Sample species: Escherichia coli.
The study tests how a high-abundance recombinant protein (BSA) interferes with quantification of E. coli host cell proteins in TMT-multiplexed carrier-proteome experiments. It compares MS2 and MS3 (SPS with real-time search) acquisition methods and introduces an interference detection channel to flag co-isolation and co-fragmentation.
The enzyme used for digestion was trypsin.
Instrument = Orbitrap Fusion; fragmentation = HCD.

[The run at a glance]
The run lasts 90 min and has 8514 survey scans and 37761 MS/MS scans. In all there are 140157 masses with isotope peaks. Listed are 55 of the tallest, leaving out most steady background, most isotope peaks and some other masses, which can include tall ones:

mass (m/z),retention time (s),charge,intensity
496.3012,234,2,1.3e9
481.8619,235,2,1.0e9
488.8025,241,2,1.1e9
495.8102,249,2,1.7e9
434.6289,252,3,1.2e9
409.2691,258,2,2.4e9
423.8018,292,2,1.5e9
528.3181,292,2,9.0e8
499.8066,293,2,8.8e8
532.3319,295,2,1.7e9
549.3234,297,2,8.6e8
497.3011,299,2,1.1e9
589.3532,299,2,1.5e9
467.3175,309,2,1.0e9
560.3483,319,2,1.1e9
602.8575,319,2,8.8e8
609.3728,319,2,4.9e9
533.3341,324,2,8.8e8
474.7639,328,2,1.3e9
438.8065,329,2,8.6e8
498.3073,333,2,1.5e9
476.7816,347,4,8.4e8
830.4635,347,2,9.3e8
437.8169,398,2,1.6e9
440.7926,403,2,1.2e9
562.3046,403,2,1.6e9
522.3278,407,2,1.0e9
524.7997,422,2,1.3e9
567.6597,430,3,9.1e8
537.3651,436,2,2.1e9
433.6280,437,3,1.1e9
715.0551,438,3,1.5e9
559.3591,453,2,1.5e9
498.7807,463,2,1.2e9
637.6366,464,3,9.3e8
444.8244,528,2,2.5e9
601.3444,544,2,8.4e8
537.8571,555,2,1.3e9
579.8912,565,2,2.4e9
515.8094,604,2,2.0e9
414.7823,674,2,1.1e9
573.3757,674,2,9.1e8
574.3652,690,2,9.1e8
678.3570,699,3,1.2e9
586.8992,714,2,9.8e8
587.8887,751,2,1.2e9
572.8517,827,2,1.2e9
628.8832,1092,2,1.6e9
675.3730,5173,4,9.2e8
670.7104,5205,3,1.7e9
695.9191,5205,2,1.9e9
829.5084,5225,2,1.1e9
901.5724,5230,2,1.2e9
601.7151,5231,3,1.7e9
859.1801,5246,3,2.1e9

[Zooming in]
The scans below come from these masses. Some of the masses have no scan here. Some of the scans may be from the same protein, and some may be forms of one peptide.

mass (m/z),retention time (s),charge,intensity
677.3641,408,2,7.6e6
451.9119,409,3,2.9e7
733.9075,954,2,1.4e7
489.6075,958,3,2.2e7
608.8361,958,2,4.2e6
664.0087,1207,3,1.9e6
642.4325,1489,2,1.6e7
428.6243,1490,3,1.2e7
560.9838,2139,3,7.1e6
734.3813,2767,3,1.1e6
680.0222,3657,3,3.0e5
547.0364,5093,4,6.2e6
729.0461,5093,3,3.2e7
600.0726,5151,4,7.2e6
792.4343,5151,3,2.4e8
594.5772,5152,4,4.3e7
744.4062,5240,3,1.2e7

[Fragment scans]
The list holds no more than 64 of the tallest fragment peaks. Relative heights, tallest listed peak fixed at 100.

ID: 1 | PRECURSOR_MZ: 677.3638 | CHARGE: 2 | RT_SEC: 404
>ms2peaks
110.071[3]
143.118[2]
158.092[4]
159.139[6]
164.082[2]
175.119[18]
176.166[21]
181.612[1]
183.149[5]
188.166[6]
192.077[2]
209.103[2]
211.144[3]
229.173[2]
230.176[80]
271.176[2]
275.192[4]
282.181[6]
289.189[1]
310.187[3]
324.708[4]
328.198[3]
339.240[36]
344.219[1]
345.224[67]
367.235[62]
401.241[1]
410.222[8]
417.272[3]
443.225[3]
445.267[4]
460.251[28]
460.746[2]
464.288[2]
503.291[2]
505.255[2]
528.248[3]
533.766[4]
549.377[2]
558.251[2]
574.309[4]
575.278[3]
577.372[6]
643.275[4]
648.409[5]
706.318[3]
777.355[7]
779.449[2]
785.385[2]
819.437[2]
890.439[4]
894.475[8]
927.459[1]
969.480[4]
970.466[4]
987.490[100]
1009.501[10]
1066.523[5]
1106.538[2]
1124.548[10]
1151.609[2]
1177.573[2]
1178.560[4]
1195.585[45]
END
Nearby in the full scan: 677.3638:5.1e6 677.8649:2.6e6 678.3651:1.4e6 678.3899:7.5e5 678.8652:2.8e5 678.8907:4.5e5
Fragment ions:
m/z 110.071: immonium H
m/z 158.092: y_1-NH3
m/z 175.119: y_1
m/z 183.149: internal-PI-CO
m/z 211.144: internal-PI
m/z 271.176: y_2-NH3
m/z 282.181: internal-PIA
m/z 328.198: y_3-NH3
m/z 339.240: a_1
m/z 345.224: y_3
m/z 367.235: b_1
m/z 443.225: y_4-NH3
m/z 460.251: y_4
m/z 464.288: b_2
m/z 505.255: b_7^2
m/z 528.248: internal-PIAMD
m/z 533.766: b_8^2
m/z 549.377: a_3
m/z 558.251: y_5-NH3
m/z 575.278: y_5
m/z 577.372: b_3
m/z 643.275: internal-PIAMDD
m/z 648.409: b_4
m/z 706.318: y_6
m/z 777.355: y_7
m/z 779.449: b_5
m/z 890.439: y_8
m/z 894.475: b_6
m/z 969.480: y_9-H2O
m/z 970.466: y_9-NH3
m/z 987.490: y_9
m/z 1009.501: b_7
m/z 1066.523: b_8
Leading candidate: (+229.16)-HPIAMDDGLR [high, 99%]

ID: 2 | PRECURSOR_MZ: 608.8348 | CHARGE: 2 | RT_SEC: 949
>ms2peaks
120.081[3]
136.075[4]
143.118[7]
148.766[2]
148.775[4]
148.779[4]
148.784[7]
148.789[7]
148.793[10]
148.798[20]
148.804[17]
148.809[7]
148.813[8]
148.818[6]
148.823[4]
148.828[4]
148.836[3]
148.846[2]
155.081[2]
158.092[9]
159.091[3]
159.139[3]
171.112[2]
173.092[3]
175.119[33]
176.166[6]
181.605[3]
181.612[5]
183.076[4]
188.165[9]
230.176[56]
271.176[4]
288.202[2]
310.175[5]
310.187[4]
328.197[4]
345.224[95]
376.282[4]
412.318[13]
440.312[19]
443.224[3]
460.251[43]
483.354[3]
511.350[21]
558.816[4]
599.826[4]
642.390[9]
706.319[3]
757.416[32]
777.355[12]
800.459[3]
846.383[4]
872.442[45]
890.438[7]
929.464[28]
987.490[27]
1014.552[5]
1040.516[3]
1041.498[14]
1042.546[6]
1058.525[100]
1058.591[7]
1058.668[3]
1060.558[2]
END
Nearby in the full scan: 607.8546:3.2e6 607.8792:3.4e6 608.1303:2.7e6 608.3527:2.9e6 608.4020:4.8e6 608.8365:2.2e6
Relative to scan 1, this peptide measures about 137.06 Da lighter. The peaks in common include scan 1's y_1, y_3, y_4, y_6, y_7 and y_8. Moved by the same mass: that scan's b_3 to 440.312 (b_2 here), b_4 to 511.350 (b_3 here), b_5 to 642.390 (b_4 here), b_6 to 757.416 (b_5 here), b_7 to 872.442 (b_6 here).
Fragment ions:
m/z 143.118: internal-GL-CO
m/z 158.092: y_1-NH3
m/z 171.112: internal-GL
m/z 175.119: y_1
m/z 271.176: y_2-NH3
m/z 288.202: y_2
m/z 328.197: y_3-NH3
m/z 345.224: y_3
m/z 412.318: a_2
m/z 440.312: b_2
m/z 443.224: y_4-NH3
m/z 460.251: y_4
m/z 483.354: a_3
m/z 511.350: b_3
m/z 599.826: prec-H2O^2
m/z 642.390: b_4
m/z 706.319: y_6
m/z 757.416: b_5
m/z 777.355: y_7
m/z 872.442: b_6
m/z 890.438: y_8
m/z 929.464: b_7
m/z 1014.552: a_8
m/z 1042.546: b_8
Leading candidate: (+229.16)-PIAMDDGLR [high, 99%]

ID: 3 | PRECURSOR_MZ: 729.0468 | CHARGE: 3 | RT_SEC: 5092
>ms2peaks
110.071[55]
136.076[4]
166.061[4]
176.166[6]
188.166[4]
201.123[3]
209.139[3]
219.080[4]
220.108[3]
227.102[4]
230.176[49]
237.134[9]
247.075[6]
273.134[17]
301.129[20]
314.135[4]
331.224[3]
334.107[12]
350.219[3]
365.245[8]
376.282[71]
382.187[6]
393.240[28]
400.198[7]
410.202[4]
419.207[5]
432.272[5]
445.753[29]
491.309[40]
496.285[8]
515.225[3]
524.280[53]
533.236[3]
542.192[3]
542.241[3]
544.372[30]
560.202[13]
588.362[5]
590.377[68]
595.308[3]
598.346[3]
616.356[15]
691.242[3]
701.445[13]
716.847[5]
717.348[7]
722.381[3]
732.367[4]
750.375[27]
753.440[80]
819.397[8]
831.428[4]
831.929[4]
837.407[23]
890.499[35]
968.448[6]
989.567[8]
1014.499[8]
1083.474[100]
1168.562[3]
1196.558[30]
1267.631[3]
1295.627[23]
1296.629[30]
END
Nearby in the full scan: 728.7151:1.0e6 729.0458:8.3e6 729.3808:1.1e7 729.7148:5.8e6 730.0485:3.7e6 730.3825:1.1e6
Fragment ions:
m/z 110.071: immonium H
m/z 136.076: immonium Y
m/z 209.139: internal-VH-CO
m/z 219.080: internal-SM
m/z 227.102: internal-PE
m/z 237.134: internal-VH
m/z 247.075: internal-MD
m/z 273.134: internal-HY-CO
m/z 301.129: internal-HY
m/z 314.135: internal-PES
m/z 334.107: internal-SMD
m/z 350.219: internal-IVH
m/z 365.245: a_1
m/z 376.282: y_1
m/z 393.240: b_1
m/z 400.198: internal-VHY
m/z 445.753: y_5^2
m/z 491.309: y_2
m/z 496.285: a_2
m/z 515.225: internal-HYVD
m/z 524.280: b_2
m/z 560.202: internal-PESMD
m/z 590.377: y_3
m/z 716.847: b_10^2
m/z 717.348: b_10^2 13C
m/z 722.381: a_4
m/z 732.367: b_4-H2O
m/z 750.375: b_4
m/z 753.440: y_4
m/z 819.397: b_5-H2O
m/z 831.428: y_12^2
m/z 831.929: y_12^2 13C
m/z 837.407: b_5
m/z 890.499: y_5
m/z 968.448: b_6
m/z 989.567: y_6
m/z 1083.474: b_7
m/z 1168.562: a_8
m/z 1196.558: b_8
m/z 1267.631: a_9
m/z 1295.627: b_9
m/z 1296.629: b_9 13C
Leading candidate: (+229.16)-YMPESMDIVHYVDK(+229.16) [high, 99%]

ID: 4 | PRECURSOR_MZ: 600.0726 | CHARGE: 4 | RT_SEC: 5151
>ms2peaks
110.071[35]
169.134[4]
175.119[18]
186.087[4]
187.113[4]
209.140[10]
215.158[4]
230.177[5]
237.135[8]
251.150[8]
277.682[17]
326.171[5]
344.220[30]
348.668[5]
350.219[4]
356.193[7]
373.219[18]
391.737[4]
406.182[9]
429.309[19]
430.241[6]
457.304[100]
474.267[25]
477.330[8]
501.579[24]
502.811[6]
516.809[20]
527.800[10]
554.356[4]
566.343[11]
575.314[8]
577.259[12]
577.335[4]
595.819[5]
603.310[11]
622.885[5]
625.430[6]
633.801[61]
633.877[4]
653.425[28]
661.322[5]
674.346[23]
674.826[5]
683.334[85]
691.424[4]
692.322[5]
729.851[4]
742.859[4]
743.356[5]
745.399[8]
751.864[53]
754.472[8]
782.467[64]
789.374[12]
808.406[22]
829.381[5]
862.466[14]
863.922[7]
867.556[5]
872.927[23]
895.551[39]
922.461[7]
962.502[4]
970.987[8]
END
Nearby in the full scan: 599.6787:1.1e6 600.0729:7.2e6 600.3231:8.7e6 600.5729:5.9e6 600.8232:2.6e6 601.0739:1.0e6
Fragment ions:
m/z 110.071: immonium H
m/z 175.119: y_1
m/z 187.113: y_3^2
m/z 209.140: internal-HV-CO
m/z 237.135: internal-HV
m/z 251.150: internal-LH
m/z 326.171: internal-PVE
m/z 350.219: internal-LHV
m/z 356.193: y_3-NH3
m/z 373.219: y_3
m/z 474.267: y_4
m/z 501.579: y_13^3
m/z 516.809: b_7^2
m/z 566.343: b_8^2
m/z 577.259: y_10^2
m/z 595.819: prec-NH3^4
m/z 603.310: y_5
m/z 622.885: b_9^2
m/z 633.801: y_11^2
m/z 653.425: b_4
m/z 674.346: y_6
m/z 674.826: y_12-NH3^2
m/z 683.334: y_12^2
m/z 742.859: y_13-H2O^2
m/z 743.356: y_13-NH3^2
m/z 751.864: y_13^2
m/z 782.467: b_5
m/z 789.374: y_7
m/z 808.406: y_14^2
m/z 862.466: b_13^2
m/z 863.922: y_15-H2O^2
m/z 867.556: a_6
m/z 872.927: y_15^2
m/z 895.551: b_6
m/z 922.461: y_16^2
m/z 962.502: b_15^2
m/z 970.987: y_17^2
Leading candidate: (+229.16)-NIPVELHVLLNDDAETPTR plus a sodium ion in place of a proton (+21.982 Da), site not determined [fairly high, 90%]

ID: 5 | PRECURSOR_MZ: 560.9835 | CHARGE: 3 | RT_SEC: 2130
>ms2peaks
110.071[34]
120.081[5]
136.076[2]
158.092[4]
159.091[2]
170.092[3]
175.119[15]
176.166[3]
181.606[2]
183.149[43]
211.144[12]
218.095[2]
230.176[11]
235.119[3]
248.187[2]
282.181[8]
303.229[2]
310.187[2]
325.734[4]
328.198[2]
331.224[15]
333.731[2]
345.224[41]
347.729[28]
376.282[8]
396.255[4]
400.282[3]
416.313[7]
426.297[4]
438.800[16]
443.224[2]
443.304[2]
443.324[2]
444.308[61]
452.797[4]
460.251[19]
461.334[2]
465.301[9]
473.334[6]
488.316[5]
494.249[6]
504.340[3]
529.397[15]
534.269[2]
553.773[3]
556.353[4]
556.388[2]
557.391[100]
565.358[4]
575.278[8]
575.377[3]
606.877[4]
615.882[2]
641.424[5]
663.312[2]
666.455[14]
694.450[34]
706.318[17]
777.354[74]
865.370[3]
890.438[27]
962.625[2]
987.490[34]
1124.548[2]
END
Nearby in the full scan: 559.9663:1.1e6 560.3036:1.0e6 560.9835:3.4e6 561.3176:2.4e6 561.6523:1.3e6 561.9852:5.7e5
Against scan 1, the neutral mass is about 327.22 Da heavier. Shared peaks include scan 1's y_1, y_3, y_4, y_5, y_6, y_7, y_8 and y_9. Shifted by that mass: scan 1's b_1 to 694.450 (b_4 here).
Fragment ions:
m/z 110.071: immonium H
m/z 158.092: y_1-NH3
m/z 175.119: y_1
m/z 183.149: internal-PI-CO
m/z 211.144: internal-PI
m/z 235.119: internal-HP
m/z 282.181: internal-PIA
m/z 328.198: y_3-NH3
m/z 345.224: y_3
m/z 347.729: b_4^2
m/z 396.255: b_5^2
m/z 416.313: a_2
m/z 426.297: b_2-H2O
m/z 443.224: y_4-NH3
m/z 444.308: b_2
m/z 452.797: b_6^2
m/z 460.251: y_4
m/z 488.316: b_7^2
m/z 494.249: y_9^2
m/z 529.397: a_3
m/z 553.773: y_10-H2O^2
m/z 557.391: b_3
m/z 575.278: y_5
m/z 694.450: b_4
m/z 706.318: y_6
m/z 777.354: y_7
m/z 890.438: y_8
m/z 987.490: y_9
m/z 1124.548: y_10
Leading candidate: (+229.16)-TLIHPIAMDDGLR [high, 99%]

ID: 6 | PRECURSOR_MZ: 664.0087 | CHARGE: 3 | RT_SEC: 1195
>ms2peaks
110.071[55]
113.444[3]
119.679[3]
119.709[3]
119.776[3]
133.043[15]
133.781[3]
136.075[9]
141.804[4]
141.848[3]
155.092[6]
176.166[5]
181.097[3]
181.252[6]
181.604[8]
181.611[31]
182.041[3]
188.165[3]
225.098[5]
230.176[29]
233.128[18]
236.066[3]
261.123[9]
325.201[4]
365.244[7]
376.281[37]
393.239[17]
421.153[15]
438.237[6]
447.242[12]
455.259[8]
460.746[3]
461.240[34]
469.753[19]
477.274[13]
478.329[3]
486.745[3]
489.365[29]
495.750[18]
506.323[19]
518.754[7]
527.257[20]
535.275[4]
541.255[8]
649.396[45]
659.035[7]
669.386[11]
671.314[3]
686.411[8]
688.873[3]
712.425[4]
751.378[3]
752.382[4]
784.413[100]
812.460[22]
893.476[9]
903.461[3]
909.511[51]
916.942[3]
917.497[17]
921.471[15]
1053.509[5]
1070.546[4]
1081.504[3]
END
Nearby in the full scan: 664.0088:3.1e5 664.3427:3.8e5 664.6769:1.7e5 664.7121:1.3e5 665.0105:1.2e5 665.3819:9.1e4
Fragment ions:
m/z 110.071: immonium H
m/z 133.043: immonium C(cam)
m/z 136.075: immonium Y
m/z 233.128: internal-PY-CO
m/z 261.123: internal-PY
m/z 325.201: y_3^2
m/z 365.244: a_1
m/z 376.281: y_1
m/z 393.239: b_1
m/z 455.259: y_5^2
m/z 461.240: b_5^2
m/z 478.329: a_2
m/z 489.365: y_2
m/z 506.323: b_2
m/z 535.275: y_6^2
m/z 541.255: b_6^2
m/z 649.396: y_3
m/z 669.386: b_3
m/z 671.314: b_8^2
m/z 784.413: b_4
m/z 812.460: y_4
m/z 893.476: a_5
m/z 903.461: b_5-H2O
m/z 909.511: y_5
m/z 921.471: b_5
m/z 1053.509: a_6
m/z 1081.504: b_6
Leading candidate: (+229.16)-YIYDHC(+57.02)PYC(+57.02)LK(+229.16) [high, 99%]

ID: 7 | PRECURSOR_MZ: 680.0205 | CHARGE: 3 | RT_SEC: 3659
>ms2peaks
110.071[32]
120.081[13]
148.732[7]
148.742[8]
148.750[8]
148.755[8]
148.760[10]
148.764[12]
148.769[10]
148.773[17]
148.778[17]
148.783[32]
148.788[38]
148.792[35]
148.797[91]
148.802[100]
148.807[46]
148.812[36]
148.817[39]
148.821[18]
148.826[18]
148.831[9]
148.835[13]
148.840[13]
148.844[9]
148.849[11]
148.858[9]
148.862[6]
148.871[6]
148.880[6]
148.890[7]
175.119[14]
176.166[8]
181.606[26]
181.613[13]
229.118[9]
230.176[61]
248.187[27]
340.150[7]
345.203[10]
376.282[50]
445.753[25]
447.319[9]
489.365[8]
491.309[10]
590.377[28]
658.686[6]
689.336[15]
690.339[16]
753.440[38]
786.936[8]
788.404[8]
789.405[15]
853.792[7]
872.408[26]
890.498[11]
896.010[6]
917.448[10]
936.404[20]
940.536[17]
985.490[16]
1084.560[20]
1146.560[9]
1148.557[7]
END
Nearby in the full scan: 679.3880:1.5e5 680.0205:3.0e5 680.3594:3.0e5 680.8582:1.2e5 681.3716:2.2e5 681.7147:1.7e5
Against scan 3, the neutral mass is about 147.08 Da lighter. Shared peaks include scan 3's y_1, y_2, y_3, y_4, y_5 and y_5^2. Moved by the same mass: that scan's b_5 to 690.339 (b_4 here), b_7 to 936.404 (b_6 here), b_9 to 1148.557 (b_8 here).
Fragment ions:
m/z 110.071: immonium H
m/z 376.282: y_1
m/z 445.753: y_5^2
m/z 491.309: y_2
m/z 590.377: y_3
m/z 658.686: prec-CH4SO^3
m/z 690.339: b_4
m/z 753.440: y_4
m/z 872.408: b_6-CH4SO
m/z 890.498: y_5
m/z 936.404: b_6
m/z 985.490: b_7-CH4SO
m/z 1084.560: b_8-CH4SO
m/z 1148.557: b_8
Leading candidate: (+229.16)-M(+15.99)PESMDIVHYVDK(+229.16) [fairly high, 95%]

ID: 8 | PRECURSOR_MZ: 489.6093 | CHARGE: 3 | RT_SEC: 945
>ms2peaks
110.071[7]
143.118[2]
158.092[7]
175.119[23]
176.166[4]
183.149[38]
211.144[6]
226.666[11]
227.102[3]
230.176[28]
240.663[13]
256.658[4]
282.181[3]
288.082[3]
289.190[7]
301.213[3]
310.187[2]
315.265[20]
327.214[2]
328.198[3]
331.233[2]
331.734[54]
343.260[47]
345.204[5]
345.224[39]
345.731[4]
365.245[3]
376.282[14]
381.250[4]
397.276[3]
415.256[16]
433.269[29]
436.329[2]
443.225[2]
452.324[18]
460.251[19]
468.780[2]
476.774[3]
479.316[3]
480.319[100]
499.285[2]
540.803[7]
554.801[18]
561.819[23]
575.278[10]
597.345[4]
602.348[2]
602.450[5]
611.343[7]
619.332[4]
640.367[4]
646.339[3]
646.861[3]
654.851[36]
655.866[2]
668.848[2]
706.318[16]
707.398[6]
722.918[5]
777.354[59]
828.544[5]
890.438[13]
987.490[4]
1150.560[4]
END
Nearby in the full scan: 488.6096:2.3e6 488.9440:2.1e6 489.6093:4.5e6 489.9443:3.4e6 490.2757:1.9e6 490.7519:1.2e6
Relative to scan 1, the neutral mass is about 113.09 Da heavier. The peaks in common include scan 1's y_1, y_3, y_4, y_5, y_6, y_7, y_8 and y_9. Shifted by that mass: scan 1's b_1 to 480.319 (b_2 here).
Fragment ions:
m/z 110.071: immonium H
m/z 158.092: y_1-NH3
m/z 175.119: y_1
m/z 183.149: internal-PI-CO
m/z 211.144: internal-PI
m/z 240.663: b_2^2
m/z 282.181: internal-PIA
m/z 288.082: internal-DDG
m/z 289.190: b_3^2
m/z 327.214: y_3-H2O
m/z 328.198: y_3-NH3
m/z 345.224: y_3
m/z 345.731: b_4^2
m/z 381.250: b_5^2
m/z 443.225: y_4-NH3
m/z 460.251: y_4
m/z 480.319: b_2
m/z 575.278: y_5
m/z 706.318: y_6
m/z 777.354: y_7
m/z 890.438: y_8
m/z 987.490: y_9
Leading candidate: (+229.16)-IHPIAMDDGLR [high, 99%]

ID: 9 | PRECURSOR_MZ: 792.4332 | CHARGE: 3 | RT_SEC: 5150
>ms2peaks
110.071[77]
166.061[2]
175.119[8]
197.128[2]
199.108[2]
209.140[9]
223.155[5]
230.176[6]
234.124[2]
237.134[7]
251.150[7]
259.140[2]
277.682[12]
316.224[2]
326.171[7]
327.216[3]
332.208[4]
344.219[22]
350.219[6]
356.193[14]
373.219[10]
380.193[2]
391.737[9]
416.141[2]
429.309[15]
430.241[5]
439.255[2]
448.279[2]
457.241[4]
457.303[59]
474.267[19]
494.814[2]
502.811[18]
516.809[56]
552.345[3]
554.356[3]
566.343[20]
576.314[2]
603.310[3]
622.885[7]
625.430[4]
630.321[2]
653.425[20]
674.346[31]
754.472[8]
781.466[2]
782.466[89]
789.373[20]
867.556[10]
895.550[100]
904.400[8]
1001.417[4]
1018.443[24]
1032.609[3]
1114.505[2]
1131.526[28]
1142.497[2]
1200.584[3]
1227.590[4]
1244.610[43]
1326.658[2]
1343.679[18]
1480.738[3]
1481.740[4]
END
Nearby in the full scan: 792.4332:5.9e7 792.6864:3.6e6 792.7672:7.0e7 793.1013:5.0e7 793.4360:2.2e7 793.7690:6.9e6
Relative to scan 4, the neutral mass is about 21.98 Da lighter. The peaks in common include scan 4's b_8^2, b_9^2, y_1, y_3, y_4, y_5, y_6 and y_7.
Fragment ions:
m/z 110.071: immonium H
m/z 175.119: y_1
m/z 197.128: internal-PV
m/z 199.108: internal-TP
m/z 209.140: internal-HV-CO
m/z 223.155: internal-LH-CO
m/z 237.134: internal-HV
m/z 251.150: internal-LH
m/z 259.140: y_2-NH3
m/z 326.171: internal-PVE
m/z 350.219: internal-LHV
m/z 356.193: y_3-NH3
m/z 373.219: y_3
m/z 380.193: internal-ELH
m/z 416.141: internal-NDDA
m/z 439.255: internal-IPVE
m/z 457.241: y_4-NH3
m/z 474.267: y_4
m/z 516.809: b_7^2
m/z 566.343: b_8^2
m/z 576.314: internal-PVELH
m/z 603.310: y_5
m/z 622.885: b_9^2
m/z 653.425: b_4
m/z 674.346: y_6
m/z 782.466: b_5
m/z 789.373: y_7
m/z 867.556: a_6
m/z 895.550: b_6
m/z 904.400: y_8
m/z 1001.417: y_9-NH3
m/z 1018.443: y_9
m/z 1032.609: b_7
m/z 1114.505: y_10-NH3
m/z 1131.526: y_10
m/z 1227.590: y_11-NH3
m/z 1244.610: y_11
m/z 1326.658: y_12-NH3
m/z 1343.679: y_12
m/z 1480.738: y_13
m/z 1481.740: y_13 13C
Leading candidate: (+229.16)-NIPVELHVLLNDDAETPTR [high, 99%]

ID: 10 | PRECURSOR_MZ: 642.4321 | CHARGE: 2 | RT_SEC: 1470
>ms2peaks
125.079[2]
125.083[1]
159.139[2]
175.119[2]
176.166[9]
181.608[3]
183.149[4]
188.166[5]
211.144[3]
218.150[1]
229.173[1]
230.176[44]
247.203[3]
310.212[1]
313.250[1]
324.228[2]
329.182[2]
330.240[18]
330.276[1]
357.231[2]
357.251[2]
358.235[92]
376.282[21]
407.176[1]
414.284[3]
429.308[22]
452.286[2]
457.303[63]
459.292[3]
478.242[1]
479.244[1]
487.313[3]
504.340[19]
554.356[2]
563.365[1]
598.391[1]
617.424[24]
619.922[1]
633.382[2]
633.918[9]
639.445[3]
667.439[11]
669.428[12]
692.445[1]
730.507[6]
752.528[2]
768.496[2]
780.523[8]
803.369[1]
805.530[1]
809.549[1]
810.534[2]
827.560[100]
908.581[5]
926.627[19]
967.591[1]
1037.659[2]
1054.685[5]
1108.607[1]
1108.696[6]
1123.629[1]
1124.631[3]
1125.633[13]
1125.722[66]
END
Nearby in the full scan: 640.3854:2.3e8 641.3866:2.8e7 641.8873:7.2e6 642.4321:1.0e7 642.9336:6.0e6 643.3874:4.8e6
Fragment ions:
m/z 183.149: internal-PI-CO
m/z 211.144: internal-PI
m/z 310.212: internal-VPI
m/z 324.228: internal-PIL
m/z 330.240: a_1
m/z 357.251: y_4-NH3^2
m/z 358.235: b_1
m/z 376.282: y_1
m/z 414.284: y_5^2
m/z 429.308: a_2
m/z 457.303: b_2
m/z 487.313: y_2-NH3
m/z 504.340: y_2
m/z 554.356: b_3
m/z 617.424: y_3
m/z 633.918: prec-NH3^2
m/z 639.445: a_4
m/z 667.439: b_4
m/z 730.507: y_4
m/z 752.528: a_5
m/z 780.523: b_5
m/z 810.534: y_5-NH3
m/z 827.560: y_5
m/z 908.581: b_6
m/z 926.627: y_6
Leading candidate: (+229.16)-QVPILQK(+229.16) [high, 99%]

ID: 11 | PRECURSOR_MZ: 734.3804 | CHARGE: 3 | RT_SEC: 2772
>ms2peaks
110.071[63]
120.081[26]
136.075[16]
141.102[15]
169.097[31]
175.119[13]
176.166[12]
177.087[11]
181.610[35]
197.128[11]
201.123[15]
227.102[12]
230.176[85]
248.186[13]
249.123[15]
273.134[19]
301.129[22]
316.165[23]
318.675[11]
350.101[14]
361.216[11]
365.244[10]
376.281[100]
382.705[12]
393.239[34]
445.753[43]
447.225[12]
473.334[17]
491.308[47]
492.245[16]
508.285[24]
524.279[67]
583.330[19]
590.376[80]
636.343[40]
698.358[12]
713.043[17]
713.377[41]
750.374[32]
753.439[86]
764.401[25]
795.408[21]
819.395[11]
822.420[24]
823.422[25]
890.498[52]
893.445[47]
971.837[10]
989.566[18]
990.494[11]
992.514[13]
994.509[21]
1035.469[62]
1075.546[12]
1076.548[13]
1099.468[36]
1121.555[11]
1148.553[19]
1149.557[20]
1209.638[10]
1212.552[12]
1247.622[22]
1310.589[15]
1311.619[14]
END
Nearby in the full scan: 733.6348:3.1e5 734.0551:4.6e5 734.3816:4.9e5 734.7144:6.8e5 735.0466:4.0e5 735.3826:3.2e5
Against scan 3, this peptide measures about 16.00 Da heavier. Shared peaks include scan 3's b_4, y_1, y_2, y_3, y_4, y_5, y_5^2 and y_6. Shifted by that mass: that scan's b_7 to 1099.468, b_8 to 1212.552, b_9 to 1311.619.
Fragment ions:
m/z 110.071: immonium H
m/z 136.075: immonium Y
m/z 227.102: internal-PE
m/z 273.134: internal-HY-CO
m/z 301.129: internal-HY
m/z 350.101: internal-SM(+15.99)D
m/z 365.244: a_1
m/z 376.281: y_1
m/z 393.239: b_1
m/z 445.753: y_5^2
m/z 491.308: y_2
m/z 524.279: b_2
m/z 590.376: y_3
m/z 713.043: prec-CH4SO^3
m/z 713.377: prec-CH4SO^3 13C
m/z 750.374: b_4
m/z 753.439: y_4
m/z 819.395: b_5-H2O
m/z 890.498: y_5
m/z 989.566: y_6
m/z 1035.469: b_7-CH4SO
m/z 1099.468: b_7
m/z 1148.553: b_8-CH4SO
m/z 1149.557: b_8-CH4SO 13C
m/z 1212.552: b_8
m/z 1247.622: b_9-CH4SO
m/z 1311.619: b_9
Leading candidate: (+229.16)-YMPESM(+15.99)DIVHYVDK(+229.16) [high, 99%]

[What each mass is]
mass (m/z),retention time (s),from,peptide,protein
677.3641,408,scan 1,(+229.16)-HPIAMDDGLR,tufA
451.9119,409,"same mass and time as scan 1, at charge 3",(+229.16)-HPIAMDDGLR,tufA
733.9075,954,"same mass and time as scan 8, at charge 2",(+229.16)-IHPIAMDDGLR,tufA
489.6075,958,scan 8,(+229.16)-IHPIAMDDGLR,tufA
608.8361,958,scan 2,(+229.16)-PIAMDDGLR,tufA
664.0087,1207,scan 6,(+229.16)-YIYDHC(+57.02)PYC(+57.02)LK(+229.16),grxB
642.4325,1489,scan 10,(+229.16)-QVPILQK(+229.16),grxB
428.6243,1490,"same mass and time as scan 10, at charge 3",(+229.16)-QVPILQK(+229.16),grxB
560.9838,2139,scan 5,(+229.16)-TLIHPIAMDDGLR,tufA
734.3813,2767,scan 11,(+229.16)-YMPESM(+15.99)DIVHYVDK(+229.16),grxB
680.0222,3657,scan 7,(+229.16)-M(+15.99)PESMDIVHYVDK(+229.16),grxB
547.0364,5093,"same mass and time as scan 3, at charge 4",(+229.16)-YMPESMDIVHYVDK(+229.16),grxB
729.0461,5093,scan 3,(+229.16)-YMPESMDIVHYVDK(+229.16),grxB
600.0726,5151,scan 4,(+229.16)-NIPVELHVLLNDDAETPTR with a sodium ion in place of a proton (+21.982 Da); the site is not settled,grxB
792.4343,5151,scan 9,(+229.16)-NIPVELHVLLNDDAETPTR,grxB
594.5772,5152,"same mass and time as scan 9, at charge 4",(+229.16)-NIPVELHVLLNDDAETPTR,grxB
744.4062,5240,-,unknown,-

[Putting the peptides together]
- Scans 1, 2, 5 and 8: 4 peptides of Elongation factor Tu (tufA, P0A6N3). These scans cover residues 362-374 of its 394 residues.
- Scans 3, 4, 6, 7, 9, 10 and 11: 5 peptides of Glutaredoxin 2 (grxB, P0AC61). These scans cover residues 4-14, 23-41, 47-53 and 58-71 of its 215 residues.